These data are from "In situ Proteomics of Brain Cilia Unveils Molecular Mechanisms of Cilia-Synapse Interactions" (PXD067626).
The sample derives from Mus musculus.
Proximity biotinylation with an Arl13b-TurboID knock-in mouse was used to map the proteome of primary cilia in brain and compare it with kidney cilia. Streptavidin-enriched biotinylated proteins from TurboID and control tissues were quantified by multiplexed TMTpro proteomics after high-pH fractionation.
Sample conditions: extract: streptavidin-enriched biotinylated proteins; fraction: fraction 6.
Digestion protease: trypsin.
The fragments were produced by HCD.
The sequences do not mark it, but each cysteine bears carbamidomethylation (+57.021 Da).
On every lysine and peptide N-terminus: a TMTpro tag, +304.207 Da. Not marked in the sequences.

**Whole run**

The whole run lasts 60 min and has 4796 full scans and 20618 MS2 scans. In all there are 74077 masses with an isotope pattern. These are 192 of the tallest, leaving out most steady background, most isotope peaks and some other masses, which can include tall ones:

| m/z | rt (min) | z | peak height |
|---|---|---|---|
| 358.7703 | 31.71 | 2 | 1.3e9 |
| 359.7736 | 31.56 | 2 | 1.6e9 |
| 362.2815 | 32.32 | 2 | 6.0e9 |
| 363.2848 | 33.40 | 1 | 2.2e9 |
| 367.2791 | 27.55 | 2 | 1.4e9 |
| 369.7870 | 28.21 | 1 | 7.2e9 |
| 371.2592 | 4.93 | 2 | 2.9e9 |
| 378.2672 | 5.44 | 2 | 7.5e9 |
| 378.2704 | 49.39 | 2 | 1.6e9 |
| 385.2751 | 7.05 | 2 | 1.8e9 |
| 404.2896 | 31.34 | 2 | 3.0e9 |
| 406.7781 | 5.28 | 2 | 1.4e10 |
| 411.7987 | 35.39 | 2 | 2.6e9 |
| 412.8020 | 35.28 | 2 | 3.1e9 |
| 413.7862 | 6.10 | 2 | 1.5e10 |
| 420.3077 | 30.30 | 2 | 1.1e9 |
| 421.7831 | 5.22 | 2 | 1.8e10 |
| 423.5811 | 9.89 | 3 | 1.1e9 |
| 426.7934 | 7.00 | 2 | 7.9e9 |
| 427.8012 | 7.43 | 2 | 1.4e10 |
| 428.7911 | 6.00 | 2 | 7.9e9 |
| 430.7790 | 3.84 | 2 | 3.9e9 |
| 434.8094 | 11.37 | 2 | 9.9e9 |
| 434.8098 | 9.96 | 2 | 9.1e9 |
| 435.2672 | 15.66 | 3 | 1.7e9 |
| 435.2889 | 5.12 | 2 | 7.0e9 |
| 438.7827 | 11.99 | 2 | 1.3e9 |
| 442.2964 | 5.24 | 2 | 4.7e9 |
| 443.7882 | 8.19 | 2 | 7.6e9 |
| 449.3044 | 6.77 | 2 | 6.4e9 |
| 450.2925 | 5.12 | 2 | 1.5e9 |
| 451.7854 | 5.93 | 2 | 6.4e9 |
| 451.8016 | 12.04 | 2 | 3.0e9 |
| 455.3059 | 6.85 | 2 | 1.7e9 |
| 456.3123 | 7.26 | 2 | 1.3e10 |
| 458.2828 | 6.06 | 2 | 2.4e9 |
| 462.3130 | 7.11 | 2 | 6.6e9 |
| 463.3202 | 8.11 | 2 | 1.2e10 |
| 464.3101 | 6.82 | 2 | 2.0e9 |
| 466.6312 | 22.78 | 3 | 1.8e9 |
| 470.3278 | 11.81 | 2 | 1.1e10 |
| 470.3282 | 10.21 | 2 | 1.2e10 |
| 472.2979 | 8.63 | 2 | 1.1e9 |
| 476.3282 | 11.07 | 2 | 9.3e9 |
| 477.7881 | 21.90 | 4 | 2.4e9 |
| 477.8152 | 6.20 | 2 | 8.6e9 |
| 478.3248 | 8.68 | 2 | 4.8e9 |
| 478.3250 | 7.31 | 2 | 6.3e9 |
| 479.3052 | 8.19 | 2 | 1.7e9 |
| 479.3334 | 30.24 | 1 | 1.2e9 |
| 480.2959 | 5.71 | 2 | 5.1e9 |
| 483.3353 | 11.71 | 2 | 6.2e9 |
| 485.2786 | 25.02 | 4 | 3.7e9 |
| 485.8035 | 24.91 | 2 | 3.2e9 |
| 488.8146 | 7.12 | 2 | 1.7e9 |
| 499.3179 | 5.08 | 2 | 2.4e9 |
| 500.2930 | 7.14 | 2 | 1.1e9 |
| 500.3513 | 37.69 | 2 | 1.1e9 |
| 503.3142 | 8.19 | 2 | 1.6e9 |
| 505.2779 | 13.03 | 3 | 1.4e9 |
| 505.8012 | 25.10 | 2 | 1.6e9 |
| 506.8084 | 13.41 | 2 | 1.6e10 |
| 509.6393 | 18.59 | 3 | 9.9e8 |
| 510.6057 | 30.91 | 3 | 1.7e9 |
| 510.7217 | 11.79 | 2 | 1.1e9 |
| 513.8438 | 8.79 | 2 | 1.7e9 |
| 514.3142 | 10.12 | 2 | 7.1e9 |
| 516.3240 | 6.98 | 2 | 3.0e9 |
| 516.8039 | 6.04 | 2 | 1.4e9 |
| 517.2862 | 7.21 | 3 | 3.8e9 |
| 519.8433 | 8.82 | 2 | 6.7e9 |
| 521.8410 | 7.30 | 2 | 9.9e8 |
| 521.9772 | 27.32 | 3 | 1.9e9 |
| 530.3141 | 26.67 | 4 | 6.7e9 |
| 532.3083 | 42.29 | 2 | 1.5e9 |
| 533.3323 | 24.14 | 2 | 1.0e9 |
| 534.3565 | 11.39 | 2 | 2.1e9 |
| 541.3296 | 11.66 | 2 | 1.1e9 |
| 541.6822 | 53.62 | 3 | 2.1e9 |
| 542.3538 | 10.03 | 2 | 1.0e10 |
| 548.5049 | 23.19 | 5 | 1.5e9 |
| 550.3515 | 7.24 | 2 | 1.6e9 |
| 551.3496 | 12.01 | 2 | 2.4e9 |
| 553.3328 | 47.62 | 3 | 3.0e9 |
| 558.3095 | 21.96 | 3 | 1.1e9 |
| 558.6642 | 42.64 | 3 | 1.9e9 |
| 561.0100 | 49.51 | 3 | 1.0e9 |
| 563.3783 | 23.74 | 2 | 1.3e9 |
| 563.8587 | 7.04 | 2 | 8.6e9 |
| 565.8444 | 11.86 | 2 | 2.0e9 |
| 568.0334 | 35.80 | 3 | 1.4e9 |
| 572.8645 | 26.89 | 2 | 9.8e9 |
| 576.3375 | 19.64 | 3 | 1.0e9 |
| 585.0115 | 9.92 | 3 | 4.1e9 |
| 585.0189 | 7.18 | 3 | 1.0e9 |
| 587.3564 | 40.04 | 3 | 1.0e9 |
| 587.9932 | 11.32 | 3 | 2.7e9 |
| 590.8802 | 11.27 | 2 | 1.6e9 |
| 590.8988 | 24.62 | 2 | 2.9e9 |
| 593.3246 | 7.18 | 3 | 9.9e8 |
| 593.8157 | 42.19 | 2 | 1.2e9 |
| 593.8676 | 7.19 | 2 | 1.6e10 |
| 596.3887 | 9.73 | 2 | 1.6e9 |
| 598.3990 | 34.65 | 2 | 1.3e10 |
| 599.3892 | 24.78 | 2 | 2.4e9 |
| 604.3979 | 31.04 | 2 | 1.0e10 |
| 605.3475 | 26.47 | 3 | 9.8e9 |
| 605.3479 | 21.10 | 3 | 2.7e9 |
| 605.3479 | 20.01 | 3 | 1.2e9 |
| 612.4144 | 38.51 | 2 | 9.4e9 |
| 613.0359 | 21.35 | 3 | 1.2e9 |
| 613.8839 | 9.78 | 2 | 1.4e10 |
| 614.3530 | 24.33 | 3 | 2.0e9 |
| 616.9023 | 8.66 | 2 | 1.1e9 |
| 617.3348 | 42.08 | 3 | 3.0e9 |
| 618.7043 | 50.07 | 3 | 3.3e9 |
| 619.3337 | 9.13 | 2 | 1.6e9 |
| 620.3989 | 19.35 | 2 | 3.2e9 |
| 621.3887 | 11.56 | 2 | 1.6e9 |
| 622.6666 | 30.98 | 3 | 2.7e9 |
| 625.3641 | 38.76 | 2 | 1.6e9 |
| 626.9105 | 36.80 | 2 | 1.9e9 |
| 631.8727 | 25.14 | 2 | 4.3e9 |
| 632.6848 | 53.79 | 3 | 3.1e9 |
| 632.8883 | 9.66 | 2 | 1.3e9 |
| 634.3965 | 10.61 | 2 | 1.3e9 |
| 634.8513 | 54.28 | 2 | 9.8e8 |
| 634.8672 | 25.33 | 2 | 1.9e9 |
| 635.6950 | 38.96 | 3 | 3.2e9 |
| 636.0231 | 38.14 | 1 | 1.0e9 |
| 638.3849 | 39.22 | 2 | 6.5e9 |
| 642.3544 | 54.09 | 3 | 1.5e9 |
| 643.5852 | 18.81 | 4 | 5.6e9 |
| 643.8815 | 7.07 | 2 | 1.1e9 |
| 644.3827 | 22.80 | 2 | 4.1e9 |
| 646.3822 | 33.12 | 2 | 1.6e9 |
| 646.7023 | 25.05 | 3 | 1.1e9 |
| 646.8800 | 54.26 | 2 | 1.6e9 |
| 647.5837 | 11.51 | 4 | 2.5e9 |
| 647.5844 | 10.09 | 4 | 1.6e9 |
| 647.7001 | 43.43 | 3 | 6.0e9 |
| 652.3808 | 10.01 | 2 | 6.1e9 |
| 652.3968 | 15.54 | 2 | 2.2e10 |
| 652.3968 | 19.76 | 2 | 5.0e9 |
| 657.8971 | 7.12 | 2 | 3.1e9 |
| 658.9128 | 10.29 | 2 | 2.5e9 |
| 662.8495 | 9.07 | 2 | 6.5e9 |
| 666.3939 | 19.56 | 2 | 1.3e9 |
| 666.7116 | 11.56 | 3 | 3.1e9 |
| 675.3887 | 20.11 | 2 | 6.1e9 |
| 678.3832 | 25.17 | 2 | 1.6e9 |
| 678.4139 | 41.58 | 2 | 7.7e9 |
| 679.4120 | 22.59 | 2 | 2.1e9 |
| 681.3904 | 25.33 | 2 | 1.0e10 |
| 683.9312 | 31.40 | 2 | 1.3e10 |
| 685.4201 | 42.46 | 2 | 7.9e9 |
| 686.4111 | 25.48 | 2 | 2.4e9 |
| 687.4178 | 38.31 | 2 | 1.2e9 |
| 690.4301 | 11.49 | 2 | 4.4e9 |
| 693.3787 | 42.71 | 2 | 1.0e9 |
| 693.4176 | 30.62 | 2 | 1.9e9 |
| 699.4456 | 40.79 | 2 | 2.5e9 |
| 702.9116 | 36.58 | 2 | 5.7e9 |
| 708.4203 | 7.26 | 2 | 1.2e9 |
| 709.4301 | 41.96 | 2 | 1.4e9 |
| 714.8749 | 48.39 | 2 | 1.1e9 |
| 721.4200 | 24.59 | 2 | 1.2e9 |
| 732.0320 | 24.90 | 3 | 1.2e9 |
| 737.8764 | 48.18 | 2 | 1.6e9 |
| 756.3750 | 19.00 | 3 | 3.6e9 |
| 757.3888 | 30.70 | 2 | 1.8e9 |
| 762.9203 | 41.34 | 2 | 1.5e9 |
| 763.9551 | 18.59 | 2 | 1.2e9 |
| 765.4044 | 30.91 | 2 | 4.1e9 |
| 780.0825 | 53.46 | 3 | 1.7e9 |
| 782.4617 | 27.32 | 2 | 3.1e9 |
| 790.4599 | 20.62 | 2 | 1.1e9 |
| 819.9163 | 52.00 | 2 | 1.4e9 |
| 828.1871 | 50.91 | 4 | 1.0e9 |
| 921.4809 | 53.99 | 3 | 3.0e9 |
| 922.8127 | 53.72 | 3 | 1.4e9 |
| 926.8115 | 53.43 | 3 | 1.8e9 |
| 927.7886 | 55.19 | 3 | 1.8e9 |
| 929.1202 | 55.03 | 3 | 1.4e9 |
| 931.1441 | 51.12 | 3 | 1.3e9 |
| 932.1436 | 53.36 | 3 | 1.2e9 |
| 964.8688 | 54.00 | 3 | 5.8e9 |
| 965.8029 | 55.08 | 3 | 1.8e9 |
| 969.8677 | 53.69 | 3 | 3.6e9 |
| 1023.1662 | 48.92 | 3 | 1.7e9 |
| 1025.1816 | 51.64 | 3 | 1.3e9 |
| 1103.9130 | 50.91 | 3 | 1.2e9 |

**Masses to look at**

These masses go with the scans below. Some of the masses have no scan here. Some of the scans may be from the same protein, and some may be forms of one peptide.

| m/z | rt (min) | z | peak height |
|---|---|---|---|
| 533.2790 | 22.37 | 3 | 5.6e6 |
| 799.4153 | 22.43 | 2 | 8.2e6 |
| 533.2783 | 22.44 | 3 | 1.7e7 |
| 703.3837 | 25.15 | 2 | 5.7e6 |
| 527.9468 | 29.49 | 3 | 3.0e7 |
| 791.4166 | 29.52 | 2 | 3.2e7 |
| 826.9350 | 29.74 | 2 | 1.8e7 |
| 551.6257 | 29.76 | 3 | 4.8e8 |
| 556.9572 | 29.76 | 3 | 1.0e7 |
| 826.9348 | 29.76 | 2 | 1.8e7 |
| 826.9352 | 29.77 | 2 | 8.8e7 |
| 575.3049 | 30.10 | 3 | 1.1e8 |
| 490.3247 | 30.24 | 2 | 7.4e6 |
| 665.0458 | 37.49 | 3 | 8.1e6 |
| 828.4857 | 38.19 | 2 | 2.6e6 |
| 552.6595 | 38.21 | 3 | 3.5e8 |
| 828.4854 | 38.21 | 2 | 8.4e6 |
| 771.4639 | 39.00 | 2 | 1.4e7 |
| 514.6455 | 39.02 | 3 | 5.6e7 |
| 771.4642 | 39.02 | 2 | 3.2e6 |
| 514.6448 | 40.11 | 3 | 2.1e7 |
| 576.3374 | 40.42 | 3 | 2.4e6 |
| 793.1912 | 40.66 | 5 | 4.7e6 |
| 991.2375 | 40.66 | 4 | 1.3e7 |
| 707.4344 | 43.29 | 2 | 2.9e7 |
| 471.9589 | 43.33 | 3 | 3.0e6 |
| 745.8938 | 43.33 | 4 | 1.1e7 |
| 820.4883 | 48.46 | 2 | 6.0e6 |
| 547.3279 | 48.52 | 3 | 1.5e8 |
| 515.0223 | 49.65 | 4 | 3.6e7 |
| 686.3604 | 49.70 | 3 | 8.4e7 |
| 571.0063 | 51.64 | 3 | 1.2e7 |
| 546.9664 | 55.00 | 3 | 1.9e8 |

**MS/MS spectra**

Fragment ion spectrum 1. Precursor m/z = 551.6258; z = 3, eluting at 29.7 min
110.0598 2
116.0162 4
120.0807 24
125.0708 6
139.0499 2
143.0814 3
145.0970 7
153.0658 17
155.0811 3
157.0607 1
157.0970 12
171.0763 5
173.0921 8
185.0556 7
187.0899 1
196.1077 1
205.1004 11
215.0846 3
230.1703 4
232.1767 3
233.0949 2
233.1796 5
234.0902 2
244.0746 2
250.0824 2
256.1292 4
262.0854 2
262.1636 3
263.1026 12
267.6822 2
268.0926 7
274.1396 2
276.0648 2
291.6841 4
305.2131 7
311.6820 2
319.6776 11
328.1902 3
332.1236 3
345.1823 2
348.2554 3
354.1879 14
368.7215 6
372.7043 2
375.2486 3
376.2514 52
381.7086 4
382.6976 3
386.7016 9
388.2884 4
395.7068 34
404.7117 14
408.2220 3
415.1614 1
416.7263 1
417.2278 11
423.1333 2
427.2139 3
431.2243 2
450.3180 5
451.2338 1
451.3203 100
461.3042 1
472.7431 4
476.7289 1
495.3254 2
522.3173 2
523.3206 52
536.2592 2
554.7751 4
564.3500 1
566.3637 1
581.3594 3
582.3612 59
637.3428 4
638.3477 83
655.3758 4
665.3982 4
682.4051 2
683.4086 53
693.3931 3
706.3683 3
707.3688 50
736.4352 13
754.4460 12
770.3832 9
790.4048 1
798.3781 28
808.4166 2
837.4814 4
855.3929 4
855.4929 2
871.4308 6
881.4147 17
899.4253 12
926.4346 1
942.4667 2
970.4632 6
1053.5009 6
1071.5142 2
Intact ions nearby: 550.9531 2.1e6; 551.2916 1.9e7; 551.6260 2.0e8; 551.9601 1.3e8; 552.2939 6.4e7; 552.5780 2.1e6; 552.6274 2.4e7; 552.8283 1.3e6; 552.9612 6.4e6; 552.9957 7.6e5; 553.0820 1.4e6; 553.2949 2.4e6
Fragment assignments: 451.3203 y1, 582.3612 y2, 291.6841 y2++, 683.4086 y3, 754.4460 y4, 855.4929 y5, 376.2514 b1, 523.3206 b2, 638.3477 b3, 798.3781 b4, 899.4253 b5, 970.4632 b6, 1071.5142 b7, 564.3500 y2-H2O, 665.3982 y3-H2O, 736.4352 y4-H2O, 368.7215 y4-H2O++, 837.4814 y5-H2O, 881.4147 b5-H2O, 1053.5009 b7-H2O, 348.2554 a1, 495.3254 a2, 770.3832 a4, 871.4308 a5, 942.4667 a6, 145.0970 internal-TA-CO, 155.0811 internal-TA-H2O, 173.0921 internal-TA, 205.1004 internal-TM-CO, 215.0846 internal-TM-H2O, 233.0949 internal-TM, 234.0902 internal-CT-CO, 244.0746 internal-CT-H2O, 256.1292 internal-TAT-H2O, 262.0854 internal-CT, 263.1026 internal-FD, 274.1396 internal-TAT, 276.0648 internal-DC, 423.1333 internal-FDC, 120.0807 imm(F), 305.2131 intact tag
Rank 1: AFDCTATMK (0.99)
From: Pyruvate carboxylase, mitochondrial (Pc, Q05920)

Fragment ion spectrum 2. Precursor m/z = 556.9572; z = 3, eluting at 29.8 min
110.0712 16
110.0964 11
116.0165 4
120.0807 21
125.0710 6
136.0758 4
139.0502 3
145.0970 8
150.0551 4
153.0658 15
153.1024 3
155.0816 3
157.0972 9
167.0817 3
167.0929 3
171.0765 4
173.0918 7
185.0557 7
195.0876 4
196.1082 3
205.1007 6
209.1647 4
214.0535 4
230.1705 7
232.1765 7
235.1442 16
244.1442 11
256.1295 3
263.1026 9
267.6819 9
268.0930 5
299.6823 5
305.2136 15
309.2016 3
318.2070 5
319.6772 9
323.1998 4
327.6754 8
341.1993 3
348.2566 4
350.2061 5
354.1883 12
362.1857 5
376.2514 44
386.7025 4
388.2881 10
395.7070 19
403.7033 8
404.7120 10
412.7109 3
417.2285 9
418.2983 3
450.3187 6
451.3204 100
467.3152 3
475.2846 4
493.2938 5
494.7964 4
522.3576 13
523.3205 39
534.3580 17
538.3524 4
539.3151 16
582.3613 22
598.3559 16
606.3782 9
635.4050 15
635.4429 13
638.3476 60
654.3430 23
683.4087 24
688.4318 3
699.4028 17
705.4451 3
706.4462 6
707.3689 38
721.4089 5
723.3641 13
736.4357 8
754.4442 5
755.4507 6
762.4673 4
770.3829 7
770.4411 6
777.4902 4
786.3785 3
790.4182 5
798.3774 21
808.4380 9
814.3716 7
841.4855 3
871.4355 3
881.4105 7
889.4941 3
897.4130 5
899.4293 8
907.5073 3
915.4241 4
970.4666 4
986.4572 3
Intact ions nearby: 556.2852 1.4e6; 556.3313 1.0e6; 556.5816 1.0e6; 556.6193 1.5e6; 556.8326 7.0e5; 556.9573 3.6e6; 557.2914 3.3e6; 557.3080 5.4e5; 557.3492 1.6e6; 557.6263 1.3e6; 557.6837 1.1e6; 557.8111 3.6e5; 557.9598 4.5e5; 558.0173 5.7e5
Against scan 1, the neutral mass is about 15.99 Da heavier. Recurring here: that scan's b1, b2, b3, b4, b5, b6 and y1. Moved by the same mass, divided by the ion's charge: scan 1's y2 to 598.3559, y2++ to 299.6823, y3 to 699.4028, y4 to 770.4411.
Fragment assignments: 451.3204 y1, 598.3559 y2, 299.6823 y2++, 699.4028 y3, 350.2061 y3++, 770.4411 y4, 376.2514 b1, 523.3205 b2, 638.3476 b3, 798.3774 b4, 899.4293 b5, 970.4666 b6, 534.3580 y2-CH4SO, 267.6819 y2-CH4SO++, 635.4050 y3-CH4SO, 318.2070 y3-CH4SO++, 341.1993 y3-H2O++, 706.4462 y4-CH4SO, 881.4105 b5-H2O, 348.2566 a1, 770.3829 a4, 871.4355 a5, 120.0807 imm(F), 305.2136 intact tag
Rank 1: AFDCTATM(+15.99)K (0.99)
From: Pyruvate carboxylase, mitochondrial (Pc, Q05920)

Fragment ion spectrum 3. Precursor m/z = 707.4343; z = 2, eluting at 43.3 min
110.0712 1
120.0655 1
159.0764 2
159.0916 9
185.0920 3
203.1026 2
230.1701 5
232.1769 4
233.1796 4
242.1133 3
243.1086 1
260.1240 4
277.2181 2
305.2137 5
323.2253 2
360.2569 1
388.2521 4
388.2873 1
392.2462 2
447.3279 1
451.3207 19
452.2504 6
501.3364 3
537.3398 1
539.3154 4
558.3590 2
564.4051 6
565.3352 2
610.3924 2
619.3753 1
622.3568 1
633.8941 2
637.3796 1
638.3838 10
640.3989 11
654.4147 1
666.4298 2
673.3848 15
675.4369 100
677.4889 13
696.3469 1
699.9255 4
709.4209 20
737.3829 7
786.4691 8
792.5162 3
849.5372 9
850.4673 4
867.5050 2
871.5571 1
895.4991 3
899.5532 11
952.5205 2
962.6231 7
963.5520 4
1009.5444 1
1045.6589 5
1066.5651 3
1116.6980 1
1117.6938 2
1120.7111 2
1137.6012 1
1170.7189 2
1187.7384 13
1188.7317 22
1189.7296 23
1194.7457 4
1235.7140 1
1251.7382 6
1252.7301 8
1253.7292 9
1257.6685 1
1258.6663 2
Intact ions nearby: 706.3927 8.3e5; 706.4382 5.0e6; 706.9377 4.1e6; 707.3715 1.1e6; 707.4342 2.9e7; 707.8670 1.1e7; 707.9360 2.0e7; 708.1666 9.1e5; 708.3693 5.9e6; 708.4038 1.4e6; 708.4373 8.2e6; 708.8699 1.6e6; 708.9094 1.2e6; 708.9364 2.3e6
Fragment assignments: 451.3207 y1, 564.4051 y2, 677.4889 y3, 792.5162 y4, 849.5372 y5, 962.6231 y6, 452.2504 b1, 565.3352 b2, 622.3568 b3, 737.3829 b4, 850.4673 b5, 963.5520 b6, 388.2521 y4-NH3++, 501.3364 b2-CH4SO, 558.3590 b3-CH4SO, 673.3848 b4-CH4SO, 786.4691 b5-CH4SO, 899.5532 b6-CH4SO, 537.3398 a2, 675.4369 prec-CH4SO++, 305.2137 intact tag
Rank 1: M(+15.99)LGDLIK (0.99)
From: Pyruvate carboxylase, mitochondrial (Pc, Q05920)

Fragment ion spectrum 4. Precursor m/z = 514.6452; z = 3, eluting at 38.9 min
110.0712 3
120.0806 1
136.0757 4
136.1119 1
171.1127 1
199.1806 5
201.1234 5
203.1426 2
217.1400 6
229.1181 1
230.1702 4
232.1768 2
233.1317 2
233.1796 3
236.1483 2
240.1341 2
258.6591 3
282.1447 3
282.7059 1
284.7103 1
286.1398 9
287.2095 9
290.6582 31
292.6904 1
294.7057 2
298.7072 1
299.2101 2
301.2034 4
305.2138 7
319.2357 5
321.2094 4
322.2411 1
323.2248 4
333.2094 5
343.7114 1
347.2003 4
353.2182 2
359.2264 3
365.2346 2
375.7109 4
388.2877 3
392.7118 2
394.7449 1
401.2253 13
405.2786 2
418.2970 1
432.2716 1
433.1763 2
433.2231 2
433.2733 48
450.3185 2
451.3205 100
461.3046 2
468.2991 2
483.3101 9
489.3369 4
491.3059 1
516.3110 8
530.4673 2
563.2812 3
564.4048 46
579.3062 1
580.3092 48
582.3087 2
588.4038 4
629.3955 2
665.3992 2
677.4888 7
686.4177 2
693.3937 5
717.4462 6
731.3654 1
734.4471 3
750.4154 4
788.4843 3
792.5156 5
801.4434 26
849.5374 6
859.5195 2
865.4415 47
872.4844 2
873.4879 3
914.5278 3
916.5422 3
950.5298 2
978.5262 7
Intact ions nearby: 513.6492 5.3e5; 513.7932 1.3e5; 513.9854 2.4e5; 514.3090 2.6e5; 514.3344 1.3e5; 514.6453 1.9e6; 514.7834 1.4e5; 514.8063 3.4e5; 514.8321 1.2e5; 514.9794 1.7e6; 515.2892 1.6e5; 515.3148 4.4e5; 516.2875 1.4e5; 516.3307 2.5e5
Relative to scan 3, the neutral mass is about 128.06 Da heavier. The peaks in common include that scan's y1, y2, y3, y4 and y5. Shifted by that mass: scan 3's b1 to 580.3092 (b2 here), b2 to 693.3937 (b3 here), b3 to 750.4154 (b4 here), b4 to 865.4415 (b5 here), b5 to 978.5262 (b6 here).
Fragment assignments: 451.3205 y1, 564.4048 y2, 282.7059 y2++, 677.4888 y3, 792.5156 y4, 849.5374 y5, 433.2733 b1, 580.3092 b2, 693.3937 b3, 750.4154 b4, 865.4415 b5, 978.5262 b6, 516.3110 b2-CH4SO, 563.2812 b2-NH3, 629.3955 b3-CH4SO, 686.4177 b4-CH4SO, 801.4434 b5-CH4SO, 914.5278 b6-CH4SO, 405.2786 a1, 665.3992 a3, 950.5298 a6, 171.1127 internal-LG, 201.1234 internal-DL-CO, 229.1181 internal-DL, 286.1398 internal-LGD, 433.1763 internal-M(+15.99)LGD, 305.2138 intact tag
Rank 1: QM(+15.99)LGDLIK (0.99)
From: Pyruvate carboxylase, mitochondrial (Pc, Q05920)

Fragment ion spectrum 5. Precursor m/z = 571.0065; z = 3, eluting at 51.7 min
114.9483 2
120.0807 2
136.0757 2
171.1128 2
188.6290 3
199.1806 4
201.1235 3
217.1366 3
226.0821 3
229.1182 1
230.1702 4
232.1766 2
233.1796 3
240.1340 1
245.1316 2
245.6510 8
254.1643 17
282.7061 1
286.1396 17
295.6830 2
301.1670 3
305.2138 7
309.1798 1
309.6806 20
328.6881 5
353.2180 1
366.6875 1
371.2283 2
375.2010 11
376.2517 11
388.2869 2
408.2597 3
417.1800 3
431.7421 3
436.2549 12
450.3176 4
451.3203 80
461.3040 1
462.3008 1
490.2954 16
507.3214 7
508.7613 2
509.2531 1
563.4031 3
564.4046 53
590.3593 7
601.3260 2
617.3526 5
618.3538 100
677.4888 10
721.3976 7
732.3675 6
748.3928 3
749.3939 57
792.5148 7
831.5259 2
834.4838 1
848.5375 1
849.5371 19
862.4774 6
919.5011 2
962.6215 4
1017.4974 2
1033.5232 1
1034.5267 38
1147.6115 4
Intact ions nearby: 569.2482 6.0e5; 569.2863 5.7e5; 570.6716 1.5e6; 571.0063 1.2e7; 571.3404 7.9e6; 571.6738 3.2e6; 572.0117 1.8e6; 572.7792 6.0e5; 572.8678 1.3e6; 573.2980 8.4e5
Relative to scan 4, the neutral mass is about 169.08 Da heavier. Shared peaks include scan 4's y1, y2, y2++, y3, y4 and y5. Shifted by that mass: that scan's b2 to 749.3939 (b4 here), b3 to 862.4774 (b5 here), b4 to 919.5011 (b6 here), b5 to 1034.5267 (b7 here), b6 to 1147.6115 (b8 here).
Fragment assignments: 451.3203 y1, 564.4046 y2, 282.7061 y2++, 677.4888 y3, 792.5148 y4, 849.5371 y5, 962.6215 y6, 376.2517 b1, 490.2954 b2, 618.3538 b3, 749.3939 b4, 862.4774 b5, 919.5011 b6, 1034.5267 b7, 1147.6115 b8, 831.5259 y5-H2O, 601.3260 b3-NH3, 732.3675 b4-NH3, 1017.4974 b7-NH3, 462.3008 a2, 590.3593 a3, 721.3976 a4, 834.4838 a5, 171.1128 internal-LG, 201.1235 internal-DL-CO, 217.1366 internal-ML-CO, 229.1182 internal-DL, 245.1316 internal-ML, 286.1396 internal-LGD, 417.1800 internal-MLGD, 305.2138 intact tag
Rank 1: ANQMLGDLIK (0.99)
From: Pyruvate carboxylase, mitochondrial (Pc, Q05920)

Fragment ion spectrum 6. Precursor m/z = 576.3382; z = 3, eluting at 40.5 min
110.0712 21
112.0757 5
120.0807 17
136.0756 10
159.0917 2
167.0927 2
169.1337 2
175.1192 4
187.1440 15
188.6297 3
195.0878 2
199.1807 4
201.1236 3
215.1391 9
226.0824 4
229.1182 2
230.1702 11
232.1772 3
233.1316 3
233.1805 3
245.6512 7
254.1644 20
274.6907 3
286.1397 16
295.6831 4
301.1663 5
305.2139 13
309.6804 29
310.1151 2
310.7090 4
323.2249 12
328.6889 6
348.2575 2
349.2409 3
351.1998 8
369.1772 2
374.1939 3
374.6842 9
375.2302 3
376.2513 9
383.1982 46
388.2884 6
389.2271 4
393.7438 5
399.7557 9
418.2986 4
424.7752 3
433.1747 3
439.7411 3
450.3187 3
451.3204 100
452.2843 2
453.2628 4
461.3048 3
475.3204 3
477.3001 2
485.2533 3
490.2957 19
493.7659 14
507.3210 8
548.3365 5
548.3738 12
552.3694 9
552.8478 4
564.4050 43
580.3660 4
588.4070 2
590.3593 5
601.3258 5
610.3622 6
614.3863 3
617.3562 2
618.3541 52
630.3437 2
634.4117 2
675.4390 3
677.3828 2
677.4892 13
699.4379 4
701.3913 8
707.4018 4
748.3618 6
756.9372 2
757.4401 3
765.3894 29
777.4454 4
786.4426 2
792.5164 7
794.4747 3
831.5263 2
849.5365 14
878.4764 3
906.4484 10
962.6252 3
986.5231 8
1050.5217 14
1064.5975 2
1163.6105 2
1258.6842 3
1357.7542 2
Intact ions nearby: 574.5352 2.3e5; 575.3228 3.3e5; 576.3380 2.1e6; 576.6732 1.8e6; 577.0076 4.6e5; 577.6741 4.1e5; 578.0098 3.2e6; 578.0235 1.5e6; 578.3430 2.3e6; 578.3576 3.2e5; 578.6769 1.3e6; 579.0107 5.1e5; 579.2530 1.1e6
Compared with scan 5, this peptide measures about 16.00 Da heavier. Recurring here: that scan's b2, b3, y1, y2, y3, y4, y5 and y6. Shifted by that mass: scan 5's b4 to 765.3894, b5 to 878.4764, b7 to 1050.5217, b8 to 1163.6105.
Fragment assignments: 451.3204 y1, 564.4050 y2, 677.4892 y3, 792.5164 y4, 849.5365 y5, 962.6252 y6, 376.2513 b1, 490.2957 b2, 618.3541 b3, 765.3894 b4, 878.4764 b5, 1050.5217 b7, 1163.6105 b8, 831.5263 y5-H2O, 610.3622 y8-H2O++, 601.3258 b3-NH3, 701.3913 b4-CH4SO, 748.3618 b4-NH3, 986.5231 b7-CH4SO, 1258.6842 b9-H2O, 348.2575 a1, 590.3593 a3, 201.1236 internal-DL-CO, 229.1182 internal-DL, 286.1397 internal-LGD, 433.1747 internal-M(+15.99)LGD, 305.2139 intact tag
Rank 1: ANQM(+15.99)LGDLIK (0.99)
From: Pyruvate carboxylase, mitochondrial (Pc, Q05920)

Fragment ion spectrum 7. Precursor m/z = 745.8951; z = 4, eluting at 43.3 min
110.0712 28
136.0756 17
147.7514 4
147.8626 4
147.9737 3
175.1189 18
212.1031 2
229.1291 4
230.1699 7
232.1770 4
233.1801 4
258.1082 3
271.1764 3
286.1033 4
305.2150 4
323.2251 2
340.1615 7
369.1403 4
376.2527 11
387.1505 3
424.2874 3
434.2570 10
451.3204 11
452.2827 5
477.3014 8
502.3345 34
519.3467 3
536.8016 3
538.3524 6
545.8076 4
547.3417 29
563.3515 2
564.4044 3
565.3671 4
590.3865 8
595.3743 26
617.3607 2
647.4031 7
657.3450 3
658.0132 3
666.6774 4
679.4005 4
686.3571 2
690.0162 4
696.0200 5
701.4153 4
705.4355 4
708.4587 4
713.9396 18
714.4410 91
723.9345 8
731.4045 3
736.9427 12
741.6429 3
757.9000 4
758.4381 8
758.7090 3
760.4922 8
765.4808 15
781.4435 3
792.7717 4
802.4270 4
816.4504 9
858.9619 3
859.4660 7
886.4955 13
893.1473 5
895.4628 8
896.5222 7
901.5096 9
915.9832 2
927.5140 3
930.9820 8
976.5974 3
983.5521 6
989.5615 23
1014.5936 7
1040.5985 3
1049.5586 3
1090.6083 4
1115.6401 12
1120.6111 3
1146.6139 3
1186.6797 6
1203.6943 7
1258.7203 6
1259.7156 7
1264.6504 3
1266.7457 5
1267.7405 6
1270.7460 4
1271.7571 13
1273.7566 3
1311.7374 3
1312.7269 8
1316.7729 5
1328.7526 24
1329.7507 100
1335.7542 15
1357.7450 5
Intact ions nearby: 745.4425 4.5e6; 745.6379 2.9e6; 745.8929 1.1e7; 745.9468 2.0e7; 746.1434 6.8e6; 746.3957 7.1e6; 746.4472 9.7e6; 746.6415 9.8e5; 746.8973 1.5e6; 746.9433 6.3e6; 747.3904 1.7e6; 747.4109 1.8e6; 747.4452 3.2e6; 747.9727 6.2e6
Fragment assignments: 451.3204 y1, 538.3524 y2, 595.3743 y3, 708.4587 y4, 765.4808 y5, 896.5222 y6, 983.5521 y7, 1120.6111 y8, 802.4270 y12++, 858.9619 y13++, 915.9832 y14++, 434.2570 b1, 547.3417 b2, 701.4153 b4, 758.4381 b5, 886.4955 b6, 1049.5586 b7, 1264.6504 b9, 757.9000 b11++, 895.4628 b13++, 930.9820 b14++, 666.6774 b15+++, 519.3467 a2, 741.6429 prec-NH3++++, 212.1031 internal-PGG, 340.1615 internal-PGGQ, 110.0712 imm(H), 136.0756 imm(Y), 305.2150 intact tag
Rank 1: EIPGGQYTNLHFQAHSMGLGSK (0.99)
From: Pyruvate carboxylase, mitochondrial (Pc, Q05920)

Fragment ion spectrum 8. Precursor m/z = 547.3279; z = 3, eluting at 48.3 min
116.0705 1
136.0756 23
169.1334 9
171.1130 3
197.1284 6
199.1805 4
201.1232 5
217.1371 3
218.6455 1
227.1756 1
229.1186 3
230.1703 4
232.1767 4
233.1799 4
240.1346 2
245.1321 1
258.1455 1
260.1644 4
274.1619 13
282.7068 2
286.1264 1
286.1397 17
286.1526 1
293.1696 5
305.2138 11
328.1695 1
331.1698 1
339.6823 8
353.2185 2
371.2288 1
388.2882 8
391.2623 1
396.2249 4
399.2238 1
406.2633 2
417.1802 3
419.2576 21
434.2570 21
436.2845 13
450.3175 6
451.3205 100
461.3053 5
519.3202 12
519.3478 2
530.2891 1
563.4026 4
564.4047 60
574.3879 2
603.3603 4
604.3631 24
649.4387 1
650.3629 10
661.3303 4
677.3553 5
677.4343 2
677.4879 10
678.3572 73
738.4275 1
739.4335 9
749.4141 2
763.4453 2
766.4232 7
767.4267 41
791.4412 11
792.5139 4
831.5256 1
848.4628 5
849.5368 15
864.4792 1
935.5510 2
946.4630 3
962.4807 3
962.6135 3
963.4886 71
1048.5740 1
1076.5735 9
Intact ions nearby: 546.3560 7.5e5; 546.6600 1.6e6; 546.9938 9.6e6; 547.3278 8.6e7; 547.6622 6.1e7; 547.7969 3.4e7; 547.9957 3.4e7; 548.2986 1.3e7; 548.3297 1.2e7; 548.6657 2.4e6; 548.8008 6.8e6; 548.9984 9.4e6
Relative to scan 5, this peptide measures about 71.04 Da lighter. The peaks in common include that scan's y1, y2, y2++, y3, y4, y5 and y6. Moved by the same mass: that scan's b2 to 419.2576 (b1 here), b4 to 678.3572 (b3 here), b5 to 791.4412 (b4 here), b6 to 848.4628 (b5 here), b7 to 963.4886 (b6 here).
Fragment assignments: 451.3205 y1, 564.4047 y2, 282.7068 y2++, 677.4879 y3, 792.5139 y4, 849.5368 y5, 962.6135 y6, 419.2576 b1, 678.3572 b3, 791.4412 b4, 848.4628 b5, 963.4886 b6, 1076.5735 b7, 831.5256 y5-H2O, 530.2891 b2-NH3, 661.3303 b3-NH3, 946.4630 b6-NH3, 391.2623 a1, 519.3202 a2, 650.3629 a3, 763.4453 a4, 1048.5740 a7, 171.1130 internal-LG, 199.1805 internal-LI-CO, 201.1232 internal-DL-CO, 217.1371 internal-ML-CO, 227.1756 internal-LI, 229.1186 internal-DL, 245.1321 internal-ML, 286.1397 internal-LGD, 399.2238 internal-LGDL, 417.1802 internal-MLGD, 305.2138 intact tag
Rank 1: NQMLGDLIK (0.99)
From: Pyruvate carboxylase, mitochondrial (Pc, Q05920)

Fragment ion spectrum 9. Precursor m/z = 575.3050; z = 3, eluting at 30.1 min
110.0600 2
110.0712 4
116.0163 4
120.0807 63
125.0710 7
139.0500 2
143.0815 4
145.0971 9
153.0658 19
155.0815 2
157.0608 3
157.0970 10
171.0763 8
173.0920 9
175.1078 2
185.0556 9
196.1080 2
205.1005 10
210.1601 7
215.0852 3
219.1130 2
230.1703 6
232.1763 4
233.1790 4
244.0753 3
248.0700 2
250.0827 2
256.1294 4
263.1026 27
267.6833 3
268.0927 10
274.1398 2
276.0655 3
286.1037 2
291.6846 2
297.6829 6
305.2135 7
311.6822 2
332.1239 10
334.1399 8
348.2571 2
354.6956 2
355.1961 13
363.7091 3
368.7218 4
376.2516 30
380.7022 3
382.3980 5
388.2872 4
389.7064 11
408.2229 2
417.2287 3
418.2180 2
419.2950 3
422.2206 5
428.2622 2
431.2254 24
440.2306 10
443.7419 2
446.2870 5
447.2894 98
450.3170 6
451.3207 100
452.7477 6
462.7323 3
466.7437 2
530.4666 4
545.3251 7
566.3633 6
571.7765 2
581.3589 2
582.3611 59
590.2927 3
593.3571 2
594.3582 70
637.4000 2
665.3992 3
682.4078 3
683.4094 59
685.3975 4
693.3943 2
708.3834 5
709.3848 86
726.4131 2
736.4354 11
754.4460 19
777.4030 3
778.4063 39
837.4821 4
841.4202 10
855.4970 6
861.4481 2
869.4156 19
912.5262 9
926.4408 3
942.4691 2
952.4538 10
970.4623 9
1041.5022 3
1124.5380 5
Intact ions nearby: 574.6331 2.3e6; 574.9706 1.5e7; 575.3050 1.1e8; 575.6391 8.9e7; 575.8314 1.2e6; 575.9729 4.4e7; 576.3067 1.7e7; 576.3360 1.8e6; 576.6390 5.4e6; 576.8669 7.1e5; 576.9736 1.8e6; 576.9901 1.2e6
Relative to scan 1, the neutral mass is about 71.04 Da heavier. The peaks in common include that scan's b1, y1, y2, y2++, y3, y4 and y5. Moved by the same mass: that scan's b2 to 594.3582 (b3 here), b3 to 709.3848 (b4 here), b4 to 869.4156 (b5 here), b5 to 970.4623 (b6 here), b6 to 1041.5022 (b7 here).
Fragment assignments: 451.3207 y1, 582.3611 y2, 291.6846 y2++, 683.4094 y3, 754.4460 y4, 855.4970 y5, 376.2516 b1, 447.2894 b2, 594.3582 b3, 709.3848 b4, 869.4156 b5, 970.4623 b6, 1041.5022 b7, 665.3992 y3-H2O, 736.4354 y4-H2O, 368.7218 y4-H2O++, 837.4821 y5-H2O, 952.4538 b6-H2O, 1124.5380 b8-H2O, 348.2571 a1, 419.2950 a2, 566.3633 a3, 841.4202 a5, 942.4691 a6, 145.0971 internal-TA-CO, 155.0815 internal-TA-H2O, 173.0920 internal-TA, 219.1130 internal-AF, 248.0700 internal-DC-CO, 256.1294 internal-TAT-H2O, 263.1026 internal-FD, 274.1398 internal-TAT, 276.0655 internal-DC, 334.1399 internal-AFD, 120.0807 imm(F), 305.2135 intact tag
Rank 1: AAFDCTATMK (0.99)
From: Pyruvate carboxylase, mitochondrial (Pc, Q05920)

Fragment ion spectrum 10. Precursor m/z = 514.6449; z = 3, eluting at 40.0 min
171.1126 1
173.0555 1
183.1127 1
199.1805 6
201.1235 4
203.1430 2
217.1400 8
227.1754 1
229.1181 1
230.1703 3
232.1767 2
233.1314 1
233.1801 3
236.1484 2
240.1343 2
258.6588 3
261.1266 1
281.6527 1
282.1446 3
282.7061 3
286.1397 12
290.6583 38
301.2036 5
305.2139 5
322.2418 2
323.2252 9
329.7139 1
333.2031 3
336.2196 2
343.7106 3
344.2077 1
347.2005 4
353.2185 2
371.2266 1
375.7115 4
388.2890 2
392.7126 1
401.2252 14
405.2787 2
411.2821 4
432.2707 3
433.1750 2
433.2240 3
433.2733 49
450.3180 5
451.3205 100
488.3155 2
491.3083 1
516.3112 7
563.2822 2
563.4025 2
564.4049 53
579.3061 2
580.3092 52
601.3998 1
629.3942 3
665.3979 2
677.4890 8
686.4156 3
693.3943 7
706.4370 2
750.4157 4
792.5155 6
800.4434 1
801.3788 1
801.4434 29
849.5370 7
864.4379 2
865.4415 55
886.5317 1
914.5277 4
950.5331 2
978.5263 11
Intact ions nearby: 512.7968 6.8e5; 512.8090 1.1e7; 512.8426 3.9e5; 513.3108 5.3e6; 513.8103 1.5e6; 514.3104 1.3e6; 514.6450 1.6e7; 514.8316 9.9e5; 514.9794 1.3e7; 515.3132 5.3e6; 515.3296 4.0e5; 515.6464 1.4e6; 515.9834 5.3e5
Same precursor as scan 4. Shared peaks include scan 4's b5, b6, y1, y2, y2++, y3, y4 and y5.
Fragment assignments: 451.3205 y1, 564.4049 y2, 282.7061 y2++, 677.4890 y3, 792.5155 y4, 849.5370 y5, 433.2733 b1, 580.3092 b2, 693.3943 b3, 750.4157 b4, 865.4415 b5, 978.5263 b6, 516.3112 b2-CH4SO, 563.2822 b2-NH3, 629.3942 b3-CH4SO, 686.4156 b4-CH4SO, 801.4434 b5-CH4SO, 914.5277 b6-CH4SO, 405.2787 a1, 665.3979 a3, 950.5331 a6, 171.1126 internal-LG, 173.0555 internal-GD, 199.1805 internal-LI-CO, 201.1235 internal-DL-CO, 227.1754 internal-LI, 229.1181 internal-DL, 233.1314 internal-M(+15.99)L-CO, 261.1266 internal-M(+15.99)L, 286.1397 internal-LGD, 433.1750 internal-M(+15.99)LGD, 305.2139 intact tag
Rank 1: QM(+15.99)LGDLIK (0.99)
From: Pyruvate carboxylase, mitochondrial (Pc, Q05920)

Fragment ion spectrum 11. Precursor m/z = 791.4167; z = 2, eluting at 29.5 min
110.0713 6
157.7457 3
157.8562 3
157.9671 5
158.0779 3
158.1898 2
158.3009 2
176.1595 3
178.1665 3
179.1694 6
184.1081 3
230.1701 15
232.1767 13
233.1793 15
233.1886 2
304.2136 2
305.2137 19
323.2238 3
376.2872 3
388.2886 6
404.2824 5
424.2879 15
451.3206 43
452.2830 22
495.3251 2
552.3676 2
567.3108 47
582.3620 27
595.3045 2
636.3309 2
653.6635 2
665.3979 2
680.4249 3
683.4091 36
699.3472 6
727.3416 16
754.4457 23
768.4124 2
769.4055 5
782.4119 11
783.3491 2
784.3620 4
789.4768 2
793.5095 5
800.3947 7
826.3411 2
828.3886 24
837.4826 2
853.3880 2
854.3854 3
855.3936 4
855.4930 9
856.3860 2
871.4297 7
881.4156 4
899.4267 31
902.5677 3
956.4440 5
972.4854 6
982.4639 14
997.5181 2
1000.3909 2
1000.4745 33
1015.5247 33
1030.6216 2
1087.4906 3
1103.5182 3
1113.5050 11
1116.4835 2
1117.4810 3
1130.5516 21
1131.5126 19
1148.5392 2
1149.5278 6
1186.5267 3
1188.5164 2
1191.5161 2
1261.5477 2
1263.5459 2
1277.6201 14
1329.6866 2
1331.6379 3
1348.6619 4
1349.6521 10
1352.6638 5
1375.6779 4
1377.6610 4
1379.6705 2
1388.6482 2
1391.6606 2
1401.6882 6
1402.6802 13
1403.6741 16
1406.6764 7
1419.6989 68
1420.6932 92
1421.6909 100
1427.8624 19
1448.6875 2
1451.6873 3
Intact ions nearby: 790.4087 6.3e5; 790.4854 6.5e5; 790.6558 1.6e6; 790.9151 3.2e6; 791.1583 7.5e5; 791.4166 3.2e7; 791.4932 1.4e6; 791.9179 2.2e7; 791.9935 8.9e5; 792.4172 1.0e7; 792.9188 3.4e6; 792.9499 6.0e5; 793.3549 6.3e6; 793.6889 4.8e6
Relative to scan 1, the neutral mass is about 71.04 Da lighter. Recurring here: scan 1's y1, y2, y3, y4 and y5. Moved by the same mass: scan 1's b2 to 452.2830 (b1 here), b3 to 567.3108 (b2 here), b4 to 727.3416 (b3 here), b5 to 828.3886 (b4 here), b6 to 899.4267 (b5 here).
Fragment assignments: 451.3206 y1, 582.3620 y2, 683.4091 y3, 754.4457 y4, 855.4930 y5, 1015.5247 y6, 1130.5516 y7, 452.2830 b1, 567.3108 b2, 727.3416 b3, 828.3886 b4, 899.4267 b5, 1000.4745 b6, 1131.5126 b7, 665.3979 y3-H2O, 837.4826 y5-H2O, 997.5181 y6-H2O, 881.4156 b5-H2O, 982.4639 b6-H2O, 1113.5050 b7-H2O, 424.2879 a1, 699.3472 a3, 800.3947 a4, 871.4297 a5, 972.4854 a6, 1103.5182 a7, 782.4119 prec-H2O++, 305.2137 intact tag
Rank 1: FDCTATMK (0.99)
From: Pyruvate carboxylase, mitochondrial (Pc, Q05920)

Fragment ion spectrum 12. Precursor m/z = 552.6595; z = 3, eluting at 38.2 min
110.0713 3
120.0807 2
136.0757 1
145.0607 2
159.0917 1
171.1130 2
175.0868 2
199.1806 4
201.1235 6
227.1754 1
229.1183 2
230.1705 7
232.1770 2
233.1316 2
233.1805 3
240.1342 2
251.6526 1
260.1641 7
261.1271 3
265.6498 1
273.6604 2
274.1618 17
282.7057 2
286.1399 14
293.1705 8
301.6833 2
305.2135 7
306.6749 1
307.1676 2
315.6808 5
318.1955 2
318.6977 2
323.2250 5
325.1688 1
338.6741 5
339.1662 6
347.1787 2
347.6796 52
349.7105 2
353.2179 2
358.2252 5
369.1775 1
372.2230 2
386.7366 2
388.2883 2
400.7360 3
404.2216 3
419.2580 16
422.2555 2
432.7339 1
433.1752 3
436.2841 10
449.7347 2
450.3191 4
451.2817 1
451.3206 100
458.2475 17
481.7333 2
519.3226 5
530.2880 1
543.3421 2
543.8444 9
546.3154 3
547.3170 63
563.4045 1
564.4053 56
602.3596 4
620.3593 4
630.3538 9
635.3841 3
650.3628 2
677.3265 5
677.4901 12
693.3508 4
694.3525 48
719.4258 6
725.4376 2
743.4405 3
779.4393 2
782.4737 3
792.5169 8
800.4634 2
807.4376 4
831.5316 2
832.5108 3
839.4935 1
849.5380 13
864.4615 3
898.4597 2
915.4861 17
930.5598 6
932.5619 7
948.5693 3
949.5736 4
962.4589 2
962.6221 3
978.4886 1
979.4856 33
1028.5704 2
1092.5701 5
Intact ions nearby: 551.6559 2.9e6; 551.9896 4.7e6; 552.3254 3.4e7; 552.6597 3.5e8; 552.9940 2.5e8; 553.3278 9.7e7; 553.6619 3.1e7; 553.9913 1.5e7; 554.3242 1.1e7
Compared with scan 8, the neutral mass is about 15.99 Da heavier. Shared peaks include that scan's b1, y1, y2, y2++, y3, y4, y5 and y6. Moved by the same mass: that scan's b3 to 694.3525, b4 to 807.4376, b5 to 864.4615, b6 to 979.4856, b7 to 1092.5701.
Fragment assignments: 451.3206 y1, 564.4053 y2, 282.7057 y2++, 677.4901 y3, 792.5169 y4, 849.5380 y5, 962.6221 y6, 419.2580 b1, 547.3170 b2, 694.3525 b3, 807.4376 b4, 864.4615 b5, 979.4856 b6, 1092.5701 b7, 831.5316 y5-H2O, 832.5108 y5-NH3, 530.2880 b2-NH3, 630.3538 b3-CH4SO, 677.3265 b3-NH3, 743.4405 b4-CH4SO, 800.4634 b5-CH4SO, 915.4861 b6-CH4SO, 962.4589 b6-NH3, 1028.5704 b7-CH4SO, 519.3226 a2, 779.4393 a4, 171.1130 internal-LG, 199.1806 internal-LI-CO, 201.1235 internal-DL-CO, 227.1754 internal-LI, 229.1183 internal-DL, 233.1316 internal-M(+15.99)L-CO, 261.1271 internal-M(+15.99)L, 286.1399 internal-LGD, 433.1752 internal-M(+15.99)LGD, 305.2135 intact tag
Rank 1: NQM(+15.99)LGDLIK (0.99)
From: Pyruvate carboxylase, mitochondrial (Pc, Q05920)

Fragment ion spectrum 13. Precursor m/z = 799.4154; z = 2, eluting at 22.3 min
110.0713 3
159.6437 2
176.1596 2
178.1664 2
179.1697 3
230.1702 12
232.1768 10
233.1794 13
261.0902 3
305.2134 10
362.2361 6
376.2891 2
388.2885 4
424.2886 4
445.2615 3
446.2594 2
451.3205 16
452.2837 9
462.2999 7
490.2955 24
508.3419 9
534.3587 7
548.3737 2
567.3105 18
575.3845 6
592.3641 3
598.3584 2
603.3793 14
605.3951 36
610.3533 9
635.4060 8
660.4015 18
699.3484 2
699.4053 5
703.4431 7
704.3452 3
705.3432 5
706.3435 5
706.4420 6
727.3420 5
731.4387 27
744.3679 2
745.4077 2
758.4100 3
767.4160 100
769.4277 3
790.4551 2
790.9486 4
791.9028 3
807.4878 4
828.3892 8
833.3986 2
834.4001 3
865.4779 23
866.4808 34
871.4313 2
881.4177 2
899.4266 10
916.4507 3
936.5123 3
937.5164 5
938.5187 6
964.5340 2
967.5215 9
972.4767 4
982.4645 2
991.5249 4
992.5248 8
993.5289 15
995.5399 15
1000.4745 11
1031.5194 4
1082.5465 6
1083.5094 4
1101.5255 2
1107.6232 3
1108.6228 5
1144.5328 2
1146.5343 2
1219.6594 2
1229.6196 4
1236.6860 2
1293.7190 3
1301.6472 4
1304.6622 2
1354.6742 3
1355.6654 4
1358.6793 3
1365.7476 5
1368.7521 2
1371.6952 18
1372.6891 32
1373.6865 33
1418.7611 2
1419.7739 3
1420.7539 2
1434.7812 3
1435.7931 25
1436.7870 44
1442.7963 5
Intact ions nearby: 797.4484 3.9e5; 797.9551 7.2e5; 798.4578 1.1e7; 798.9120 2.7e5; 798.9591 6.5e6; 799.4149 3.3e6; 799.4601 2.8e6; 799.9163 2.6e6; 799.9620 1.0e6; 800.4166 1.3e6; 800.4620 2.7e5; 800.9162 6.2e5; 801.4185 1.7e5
Relative to scan 11, this peptide measures about 16.00 Da heavier. Shared peaks include that scan's b1, b2, b3, b4, b5, b6 and y1. Shifted by that mass: scan 11's y2 to 598.3584, y3 to 699.4053, y6 to 1031.5194.
Fragment assignments: 451.3205 y1, 598.3584 y2, 699.4053 y3, 1031.5194 y6, 452.2837 b1, 567.3105 b2, 727.3420 b3, 828.3892 b4, 899.4266 b5, 1000.4745 b6, 534.3587 y2-CH4SO, 635.4060 y3-CH4SO, 706.4420 y4-CH4SO, 807.4878 y5-CH4SO, 967.5215 y6-CH4SO, 1082.5465 y7-CH4SO, 881.4177 b5-H2O, 982.4645 b6-H2O, 1083.5094 b7-CH4SO, 424.2886 a1, 699.3484 a3, 871.4313 a5, 972.4767 a6, 767.4160 prec-CH4SO++, 305.2134 intact tag
Rank 1: FDCTATM(+15.99)K (0.90)
From: Pyruvate carboxylase, mitochondrial (Pc, Q05920)

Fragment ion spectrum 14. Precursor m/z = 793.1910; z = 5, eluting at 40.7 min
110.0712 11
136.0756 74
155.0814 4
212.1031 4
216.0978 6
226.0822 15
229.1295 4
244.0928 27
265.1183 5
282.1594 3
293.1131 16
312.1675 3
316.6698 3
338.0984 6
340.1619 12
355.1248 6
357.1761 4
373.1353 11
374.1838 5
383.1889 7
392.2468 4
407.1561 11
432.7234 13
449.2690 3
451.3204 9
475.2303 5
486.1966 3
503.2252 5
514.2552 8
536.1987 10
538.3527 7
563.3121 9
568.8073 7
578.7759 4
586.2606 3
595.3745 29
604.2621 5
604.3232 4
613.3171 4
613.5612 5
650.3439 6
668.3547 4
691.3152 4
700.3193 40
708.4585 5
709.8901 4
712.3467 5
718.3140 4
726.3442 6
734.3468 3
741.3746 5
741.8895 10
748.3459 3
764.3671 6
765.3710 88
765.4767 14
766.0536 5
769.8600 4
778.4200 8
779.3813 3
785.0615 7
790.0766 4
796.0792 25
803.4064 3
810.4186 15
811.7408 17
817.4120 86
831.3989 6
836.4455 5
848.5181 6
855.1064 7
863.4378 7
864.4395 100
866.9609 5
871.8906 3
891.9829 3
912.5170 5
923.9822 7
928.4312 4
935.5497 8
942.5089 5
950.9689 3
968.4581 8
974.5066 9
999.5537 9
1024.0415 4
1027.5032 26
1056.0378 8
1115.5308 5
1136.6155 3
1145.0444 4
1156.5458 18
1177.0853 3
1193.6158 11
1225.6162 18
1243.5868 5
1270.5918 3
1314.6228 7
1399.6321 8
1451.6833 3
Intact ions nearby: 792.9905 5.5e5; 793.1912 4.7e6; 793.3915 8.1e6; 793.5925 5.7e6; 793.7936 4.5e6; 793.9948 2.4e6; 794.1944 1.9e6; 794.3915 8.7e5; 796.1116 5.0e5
Relative to scan 7, this peptide measures about 981.37 Da heavier. Shared peaks include scan 7's y1, y2, y3, y4 and y5.
Fragment assignments: 451.3204 y1, 538.3527 y2, 595.3745 y3, 708.4585 y4, 765.4767 y5, 912.5170 y6, 999.5537 y7, 1136.6155 y8, 568.8073 y8++, 604.3232 y9++, 668.3547 y10++, 741.8895 y11++, 810.4186 y12++, 866.9609 y13++, 923.9822 y14++, 974.5066 y15++, 1056.0378 y16++, 766.0536 y18+++, 1177.0853 y19++, 785.0615 y19+++, 1225.6162 y20++, 817.4120 y20+++, 855.1064 y21+++, 392.2468 b1, 449.2690 b2, 563.3121 b3, 650.3439 b4, 765.3710 b5, 864.4395 b6, 1027.5032 b7, 1156.5458 b8, 1270.5918 b9, 1399.6321 b10, 848.5181 y6-CH4SO, 935.5497 y7-CH4SO, 709.8901 y11-CH4SO++, 778.4200 y12-CH4SO++, 891.9829 y14-CH4SO++, 942.5089 y15-CH4SO++, 1024.0415 y16-CH4SO++, 1193.6158 y20-CH4SO++, 748.3459 b5-NH3, 836.4455 a6, 155.0814 internal-PG, 212.1031 internal-PGG, 216.0978 internal-TN, 226.0822 internal-EN-H2O, 244.0928 internal-EN, 265.1183 internal-YT, 293.1131 internal-YE, 340.1619 internal-PGGQ, 355.1248 internal-ENE-H2O, 357.1761 internal-NEI, 373.1353 internal-ENE, 407.1561 internal-YEN, 503.2252 internal-PGGQY, 536.1987 internal-YENE, 110.0712 imm(H), 136.0756 imm(Y)
Rank 1: SGNSDVYENEIPGGQYTNLHFQAHSM(+15.99)GLGSK (0.99)
From: Pyruvate carboxylase, mitochondrial (Pc, Q05920)

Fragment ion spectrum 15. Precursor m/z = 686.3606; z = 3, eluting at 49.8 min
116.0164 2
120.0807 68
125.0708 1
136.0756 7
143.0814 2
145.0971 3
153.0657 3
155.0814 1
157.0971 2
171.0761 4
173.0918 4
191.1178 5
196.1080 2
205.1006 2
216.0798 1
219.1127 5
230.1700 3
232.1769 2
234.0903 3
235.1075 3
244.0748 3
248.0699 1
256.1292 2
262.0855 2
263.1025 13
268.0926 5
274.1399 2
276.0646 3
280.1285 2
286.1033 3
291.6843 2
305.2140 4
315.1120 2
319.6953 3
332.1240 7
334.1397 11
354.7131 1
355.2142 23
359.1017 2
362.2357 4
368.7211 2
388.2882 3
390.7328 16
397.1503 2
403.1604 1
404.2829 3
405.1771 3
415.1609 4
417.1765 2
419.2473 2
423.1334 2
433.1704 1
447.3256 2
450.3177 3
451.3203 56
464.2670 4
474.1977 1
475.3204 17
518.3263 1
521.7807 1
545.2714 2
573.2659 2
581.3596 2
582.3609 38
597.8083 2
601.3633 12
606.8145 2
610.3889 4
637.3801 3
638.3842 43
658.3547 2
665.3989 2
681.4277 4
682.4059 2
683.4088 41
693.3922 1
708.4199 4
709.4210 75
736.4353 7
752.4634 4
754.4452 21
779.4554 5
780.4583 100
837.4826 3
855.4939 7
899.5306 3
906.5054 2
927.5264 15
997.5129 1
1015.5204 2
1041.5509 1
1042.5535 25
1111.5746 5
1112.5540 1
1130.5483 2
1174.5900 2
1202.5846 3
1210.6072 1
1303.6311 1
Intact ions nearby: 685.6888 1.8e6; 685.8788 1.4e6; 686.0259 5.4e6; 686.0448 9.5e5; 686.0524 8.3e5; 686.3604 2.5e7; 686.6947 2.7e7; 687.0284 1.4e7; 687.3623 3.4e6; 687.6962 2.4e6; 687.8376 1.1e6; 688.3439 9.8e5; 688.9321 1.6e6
Relative to scan 9, this peptide measures about 333.17 Da heavier. The peaks in common include scan 9's y1, y2, y2++, y3, y4 and y5. Shifted by that mass: that scan's b1 to 709.4210 (b4 here), b2 to 780.4583 (b5 here), b3 to 927.5264 (b6 here), b4 to 1042.5535 (b7 here), b5 to 1202.5846 (b8 here).
Fragment assignments: 451.3203 y1, 582.3609 y2, 291.6843 y2++, 683.4088 y3, 754.4452 y4, 855.4939 y5, 1015.5204 y6, 1130.5483 y7, 362.2357 b1, 475.3204 b2, 638.3842 b3, 709.4210 b4, 780.4583 b5, 927.5264 b6, 1042.5535 b7, 1202.5846 b8, 1303.6311 b9, 665.3989 y3-H2O, 736.4353 y4-H2O, 368.7211 y4-H2O++, 837.4826 y5-H2O, 419.2473 y5-H2O++, 997.5129 y6-H2O, 447.3256 a2, 610.3889 a3, 681.4277 a4, 752.4634 a5, 899.5306 a6, 1174.5900 a8, 143.0814 internal-AA, 145.0971 internal-TA-CO, 155.0814 internal-TA-H2O, 173.0918 internal-TA, 191.1178 internal-AF-CO, 219.1127 internal-AF, 234.0903 internal-CT-CO, 235.1075 internal-YA, 244.0748 internal-CT-H2O, 248.0699 internal-DC-CO, 256.1292 internal-TAT-H2O, 262.0855 internal-CT, 263.1025 internal-FD, 274.1399 internal-TAT, 276.0646 internal-DC, 334.1397 internal-AFD, 405.1771 internal-AAFD, 423.1334 internal-FDC, 120.0807 imm(F), 136.0756 imm(Y), 305.2140 intact tag
Rank 1: GLYAAFDCTATMK (0.99)
From: Pyruvate carboxylase, mitochondrial (Pc, Q05920)

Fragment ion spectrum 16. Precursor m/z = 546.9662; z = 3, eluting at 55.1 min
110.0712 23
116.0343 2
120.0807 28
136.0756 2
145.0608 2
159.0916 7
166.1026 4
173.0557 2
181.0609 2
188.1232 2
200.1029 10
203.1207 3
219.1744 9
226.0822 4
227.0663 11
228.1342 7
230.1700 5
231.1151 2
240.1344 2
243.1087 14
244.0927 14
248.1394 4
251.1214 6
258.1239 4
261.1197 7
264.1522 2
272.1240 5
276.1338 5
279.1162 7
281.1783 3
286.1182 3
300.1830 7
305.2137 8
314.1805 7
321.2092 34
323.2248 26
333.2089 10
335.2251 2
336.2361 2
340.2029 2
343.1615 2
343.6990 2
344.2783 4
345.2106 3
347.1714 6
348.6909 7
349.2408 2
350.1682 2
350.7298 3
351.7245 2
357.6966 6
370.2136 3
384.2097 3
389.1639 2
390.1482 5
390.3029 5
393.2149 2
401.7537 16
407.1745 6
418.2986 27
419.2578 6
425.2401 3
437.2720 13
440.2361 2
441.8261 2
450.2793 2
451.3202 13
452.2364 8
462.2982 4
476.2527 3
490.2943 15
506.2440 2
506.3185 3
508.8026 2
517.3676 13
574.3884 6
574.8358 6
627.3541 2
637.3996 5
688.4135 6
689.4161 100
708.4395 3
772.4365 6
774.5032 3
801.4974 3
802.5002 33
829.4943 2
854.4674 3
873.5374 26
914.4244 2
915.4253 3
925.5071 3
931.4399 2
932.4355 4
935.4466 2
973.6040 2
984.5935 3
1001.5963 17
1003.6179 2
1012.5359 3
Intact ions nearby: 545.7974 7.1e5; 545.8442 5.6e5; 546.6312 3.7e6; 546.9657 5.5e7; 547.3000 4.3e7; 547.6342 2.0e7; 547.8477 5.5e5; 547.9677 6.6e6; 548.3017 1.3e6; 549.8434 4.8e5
Fragment assignments: 261.1197 y2, 418.2986 b1, 517.3676 b2, 574.3884 b3, 689.4161 b4, 802.5002 b5, 873.5374 b6, 1001.5963 b7, 116.0343 y1-NH3, 243.1087 y2-H2O, 244.0927 y2-NH3, 343.1615 y3-NH3, 390.3029 a1, 774.5032 a5, 973.6040 a7, 272.1240 internal-VGD, 347.1714 internal-AQF, 407.1745 internal-QFM, 506.2440 internal-QFMV, 120.0807 imm(F), 305.2137 intact tag
Rank 1: IVGDLAQFMVQN (0.99)
From: Pyruvate carboxylase, mitochondrial (Pc, Q05920)

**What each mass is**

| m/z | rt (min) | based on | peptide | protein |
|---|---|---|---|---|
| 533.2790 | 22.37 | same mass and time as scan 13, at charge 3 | FDCTATM(+15.99)K | Pc |
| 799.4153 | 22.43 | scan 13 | FDCTATM(+15.99)K | Pc |
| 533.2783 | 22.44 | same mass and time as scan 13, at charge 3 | FDCTATM(+15.99)K | Pc |
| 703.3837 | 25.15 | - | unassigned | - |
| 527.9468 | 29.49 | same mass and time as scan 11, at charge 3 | FDCTATMK | Pc |
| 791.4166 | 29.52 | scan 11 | FDCTATMK | Pc |
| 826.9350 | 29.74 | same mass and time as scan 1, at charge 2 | AFDCTATMK | Pc |
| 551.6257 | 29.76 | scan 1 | AFDCTATMK | Pc |
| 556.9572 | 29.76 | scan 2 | AFDCTATM(+15.99)K | Pc |
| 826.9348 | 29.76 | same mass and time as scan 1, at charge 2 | AFDCTATMK | Pc |
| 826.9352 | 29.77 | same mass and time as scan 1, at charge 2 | AFDCTATMK | Pc |
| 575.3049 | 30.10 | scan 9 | AAFDCTATMK | Pc |
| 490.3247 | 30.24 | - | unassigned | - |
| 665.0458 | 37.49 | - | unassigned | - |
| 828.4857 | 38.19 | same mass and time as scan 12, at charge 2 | NQM(+15.99)LGDLIK | Pc |
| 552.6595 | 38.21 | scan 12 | NQM(+15.99)LGDLIK | Pc |
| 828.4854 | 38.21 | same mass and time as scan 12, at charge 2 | NQM(+15.99)LGDLIK | Pc |
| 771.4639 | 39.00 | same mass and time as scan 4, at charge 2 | QM(+15.99)LGDLIK | Pc |
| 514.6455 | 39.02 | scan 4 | QM(+15.99)LGDLIK | Pc |
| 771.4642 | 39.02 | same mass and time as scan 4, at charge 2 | QM(+15.99)LGDLIK | Pc |
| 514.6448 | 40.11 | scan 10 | QM(+15.99)LGDLIK | Pc |
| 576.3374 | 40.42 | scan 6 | ANQM(+15.99)LGDLIK | Pc |
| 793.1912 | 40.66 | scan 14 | SGNSDVYENEIPGGQYTNLHFQAHSM(+15.99)GLGSK | Pc |
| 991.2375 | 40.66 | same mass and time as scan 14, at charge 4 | SGNSDVYENEIPGGQYTNLHFQAHSM(+15.99)GLGSK | Pc |
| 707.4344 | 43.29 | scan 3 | M(+15.99)LGDLIK | Pc |
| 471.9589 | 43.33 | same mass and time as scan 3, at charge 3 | M(+15.99)LGDLIK | Pc |
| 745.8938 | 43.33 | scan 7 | EIPGGQYTNLHFQAHSMGLGSK | Pc |
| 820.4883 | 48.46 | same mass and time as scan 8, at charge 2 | NQMLGDLIK | Pc |
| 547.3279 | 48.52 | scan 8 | NQMLGDLIK | Pc |
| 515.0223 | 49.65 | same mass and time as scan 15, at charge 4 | GLYAAFDCTATMK | Pc |
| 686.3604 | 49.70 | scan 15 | GLYAAFDCTATMK | Pc |
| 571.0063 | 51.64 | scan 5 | ANQMLGDLIK | Pc |
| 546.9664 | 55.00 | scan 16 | IVGDLAQFMVQN | Pc |

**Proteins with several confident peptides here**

- Scans 1, 2, 3, 4, 5, 6, 7, 8, 9, 10, 11, 12, 13, 14, 15 and 16: 11 peptides of Pyruvate carboxylase, mitochondrial (Pc, Q05920). These scans cover residues 843-886, 897-906 and 913-924 of its 1178 residues.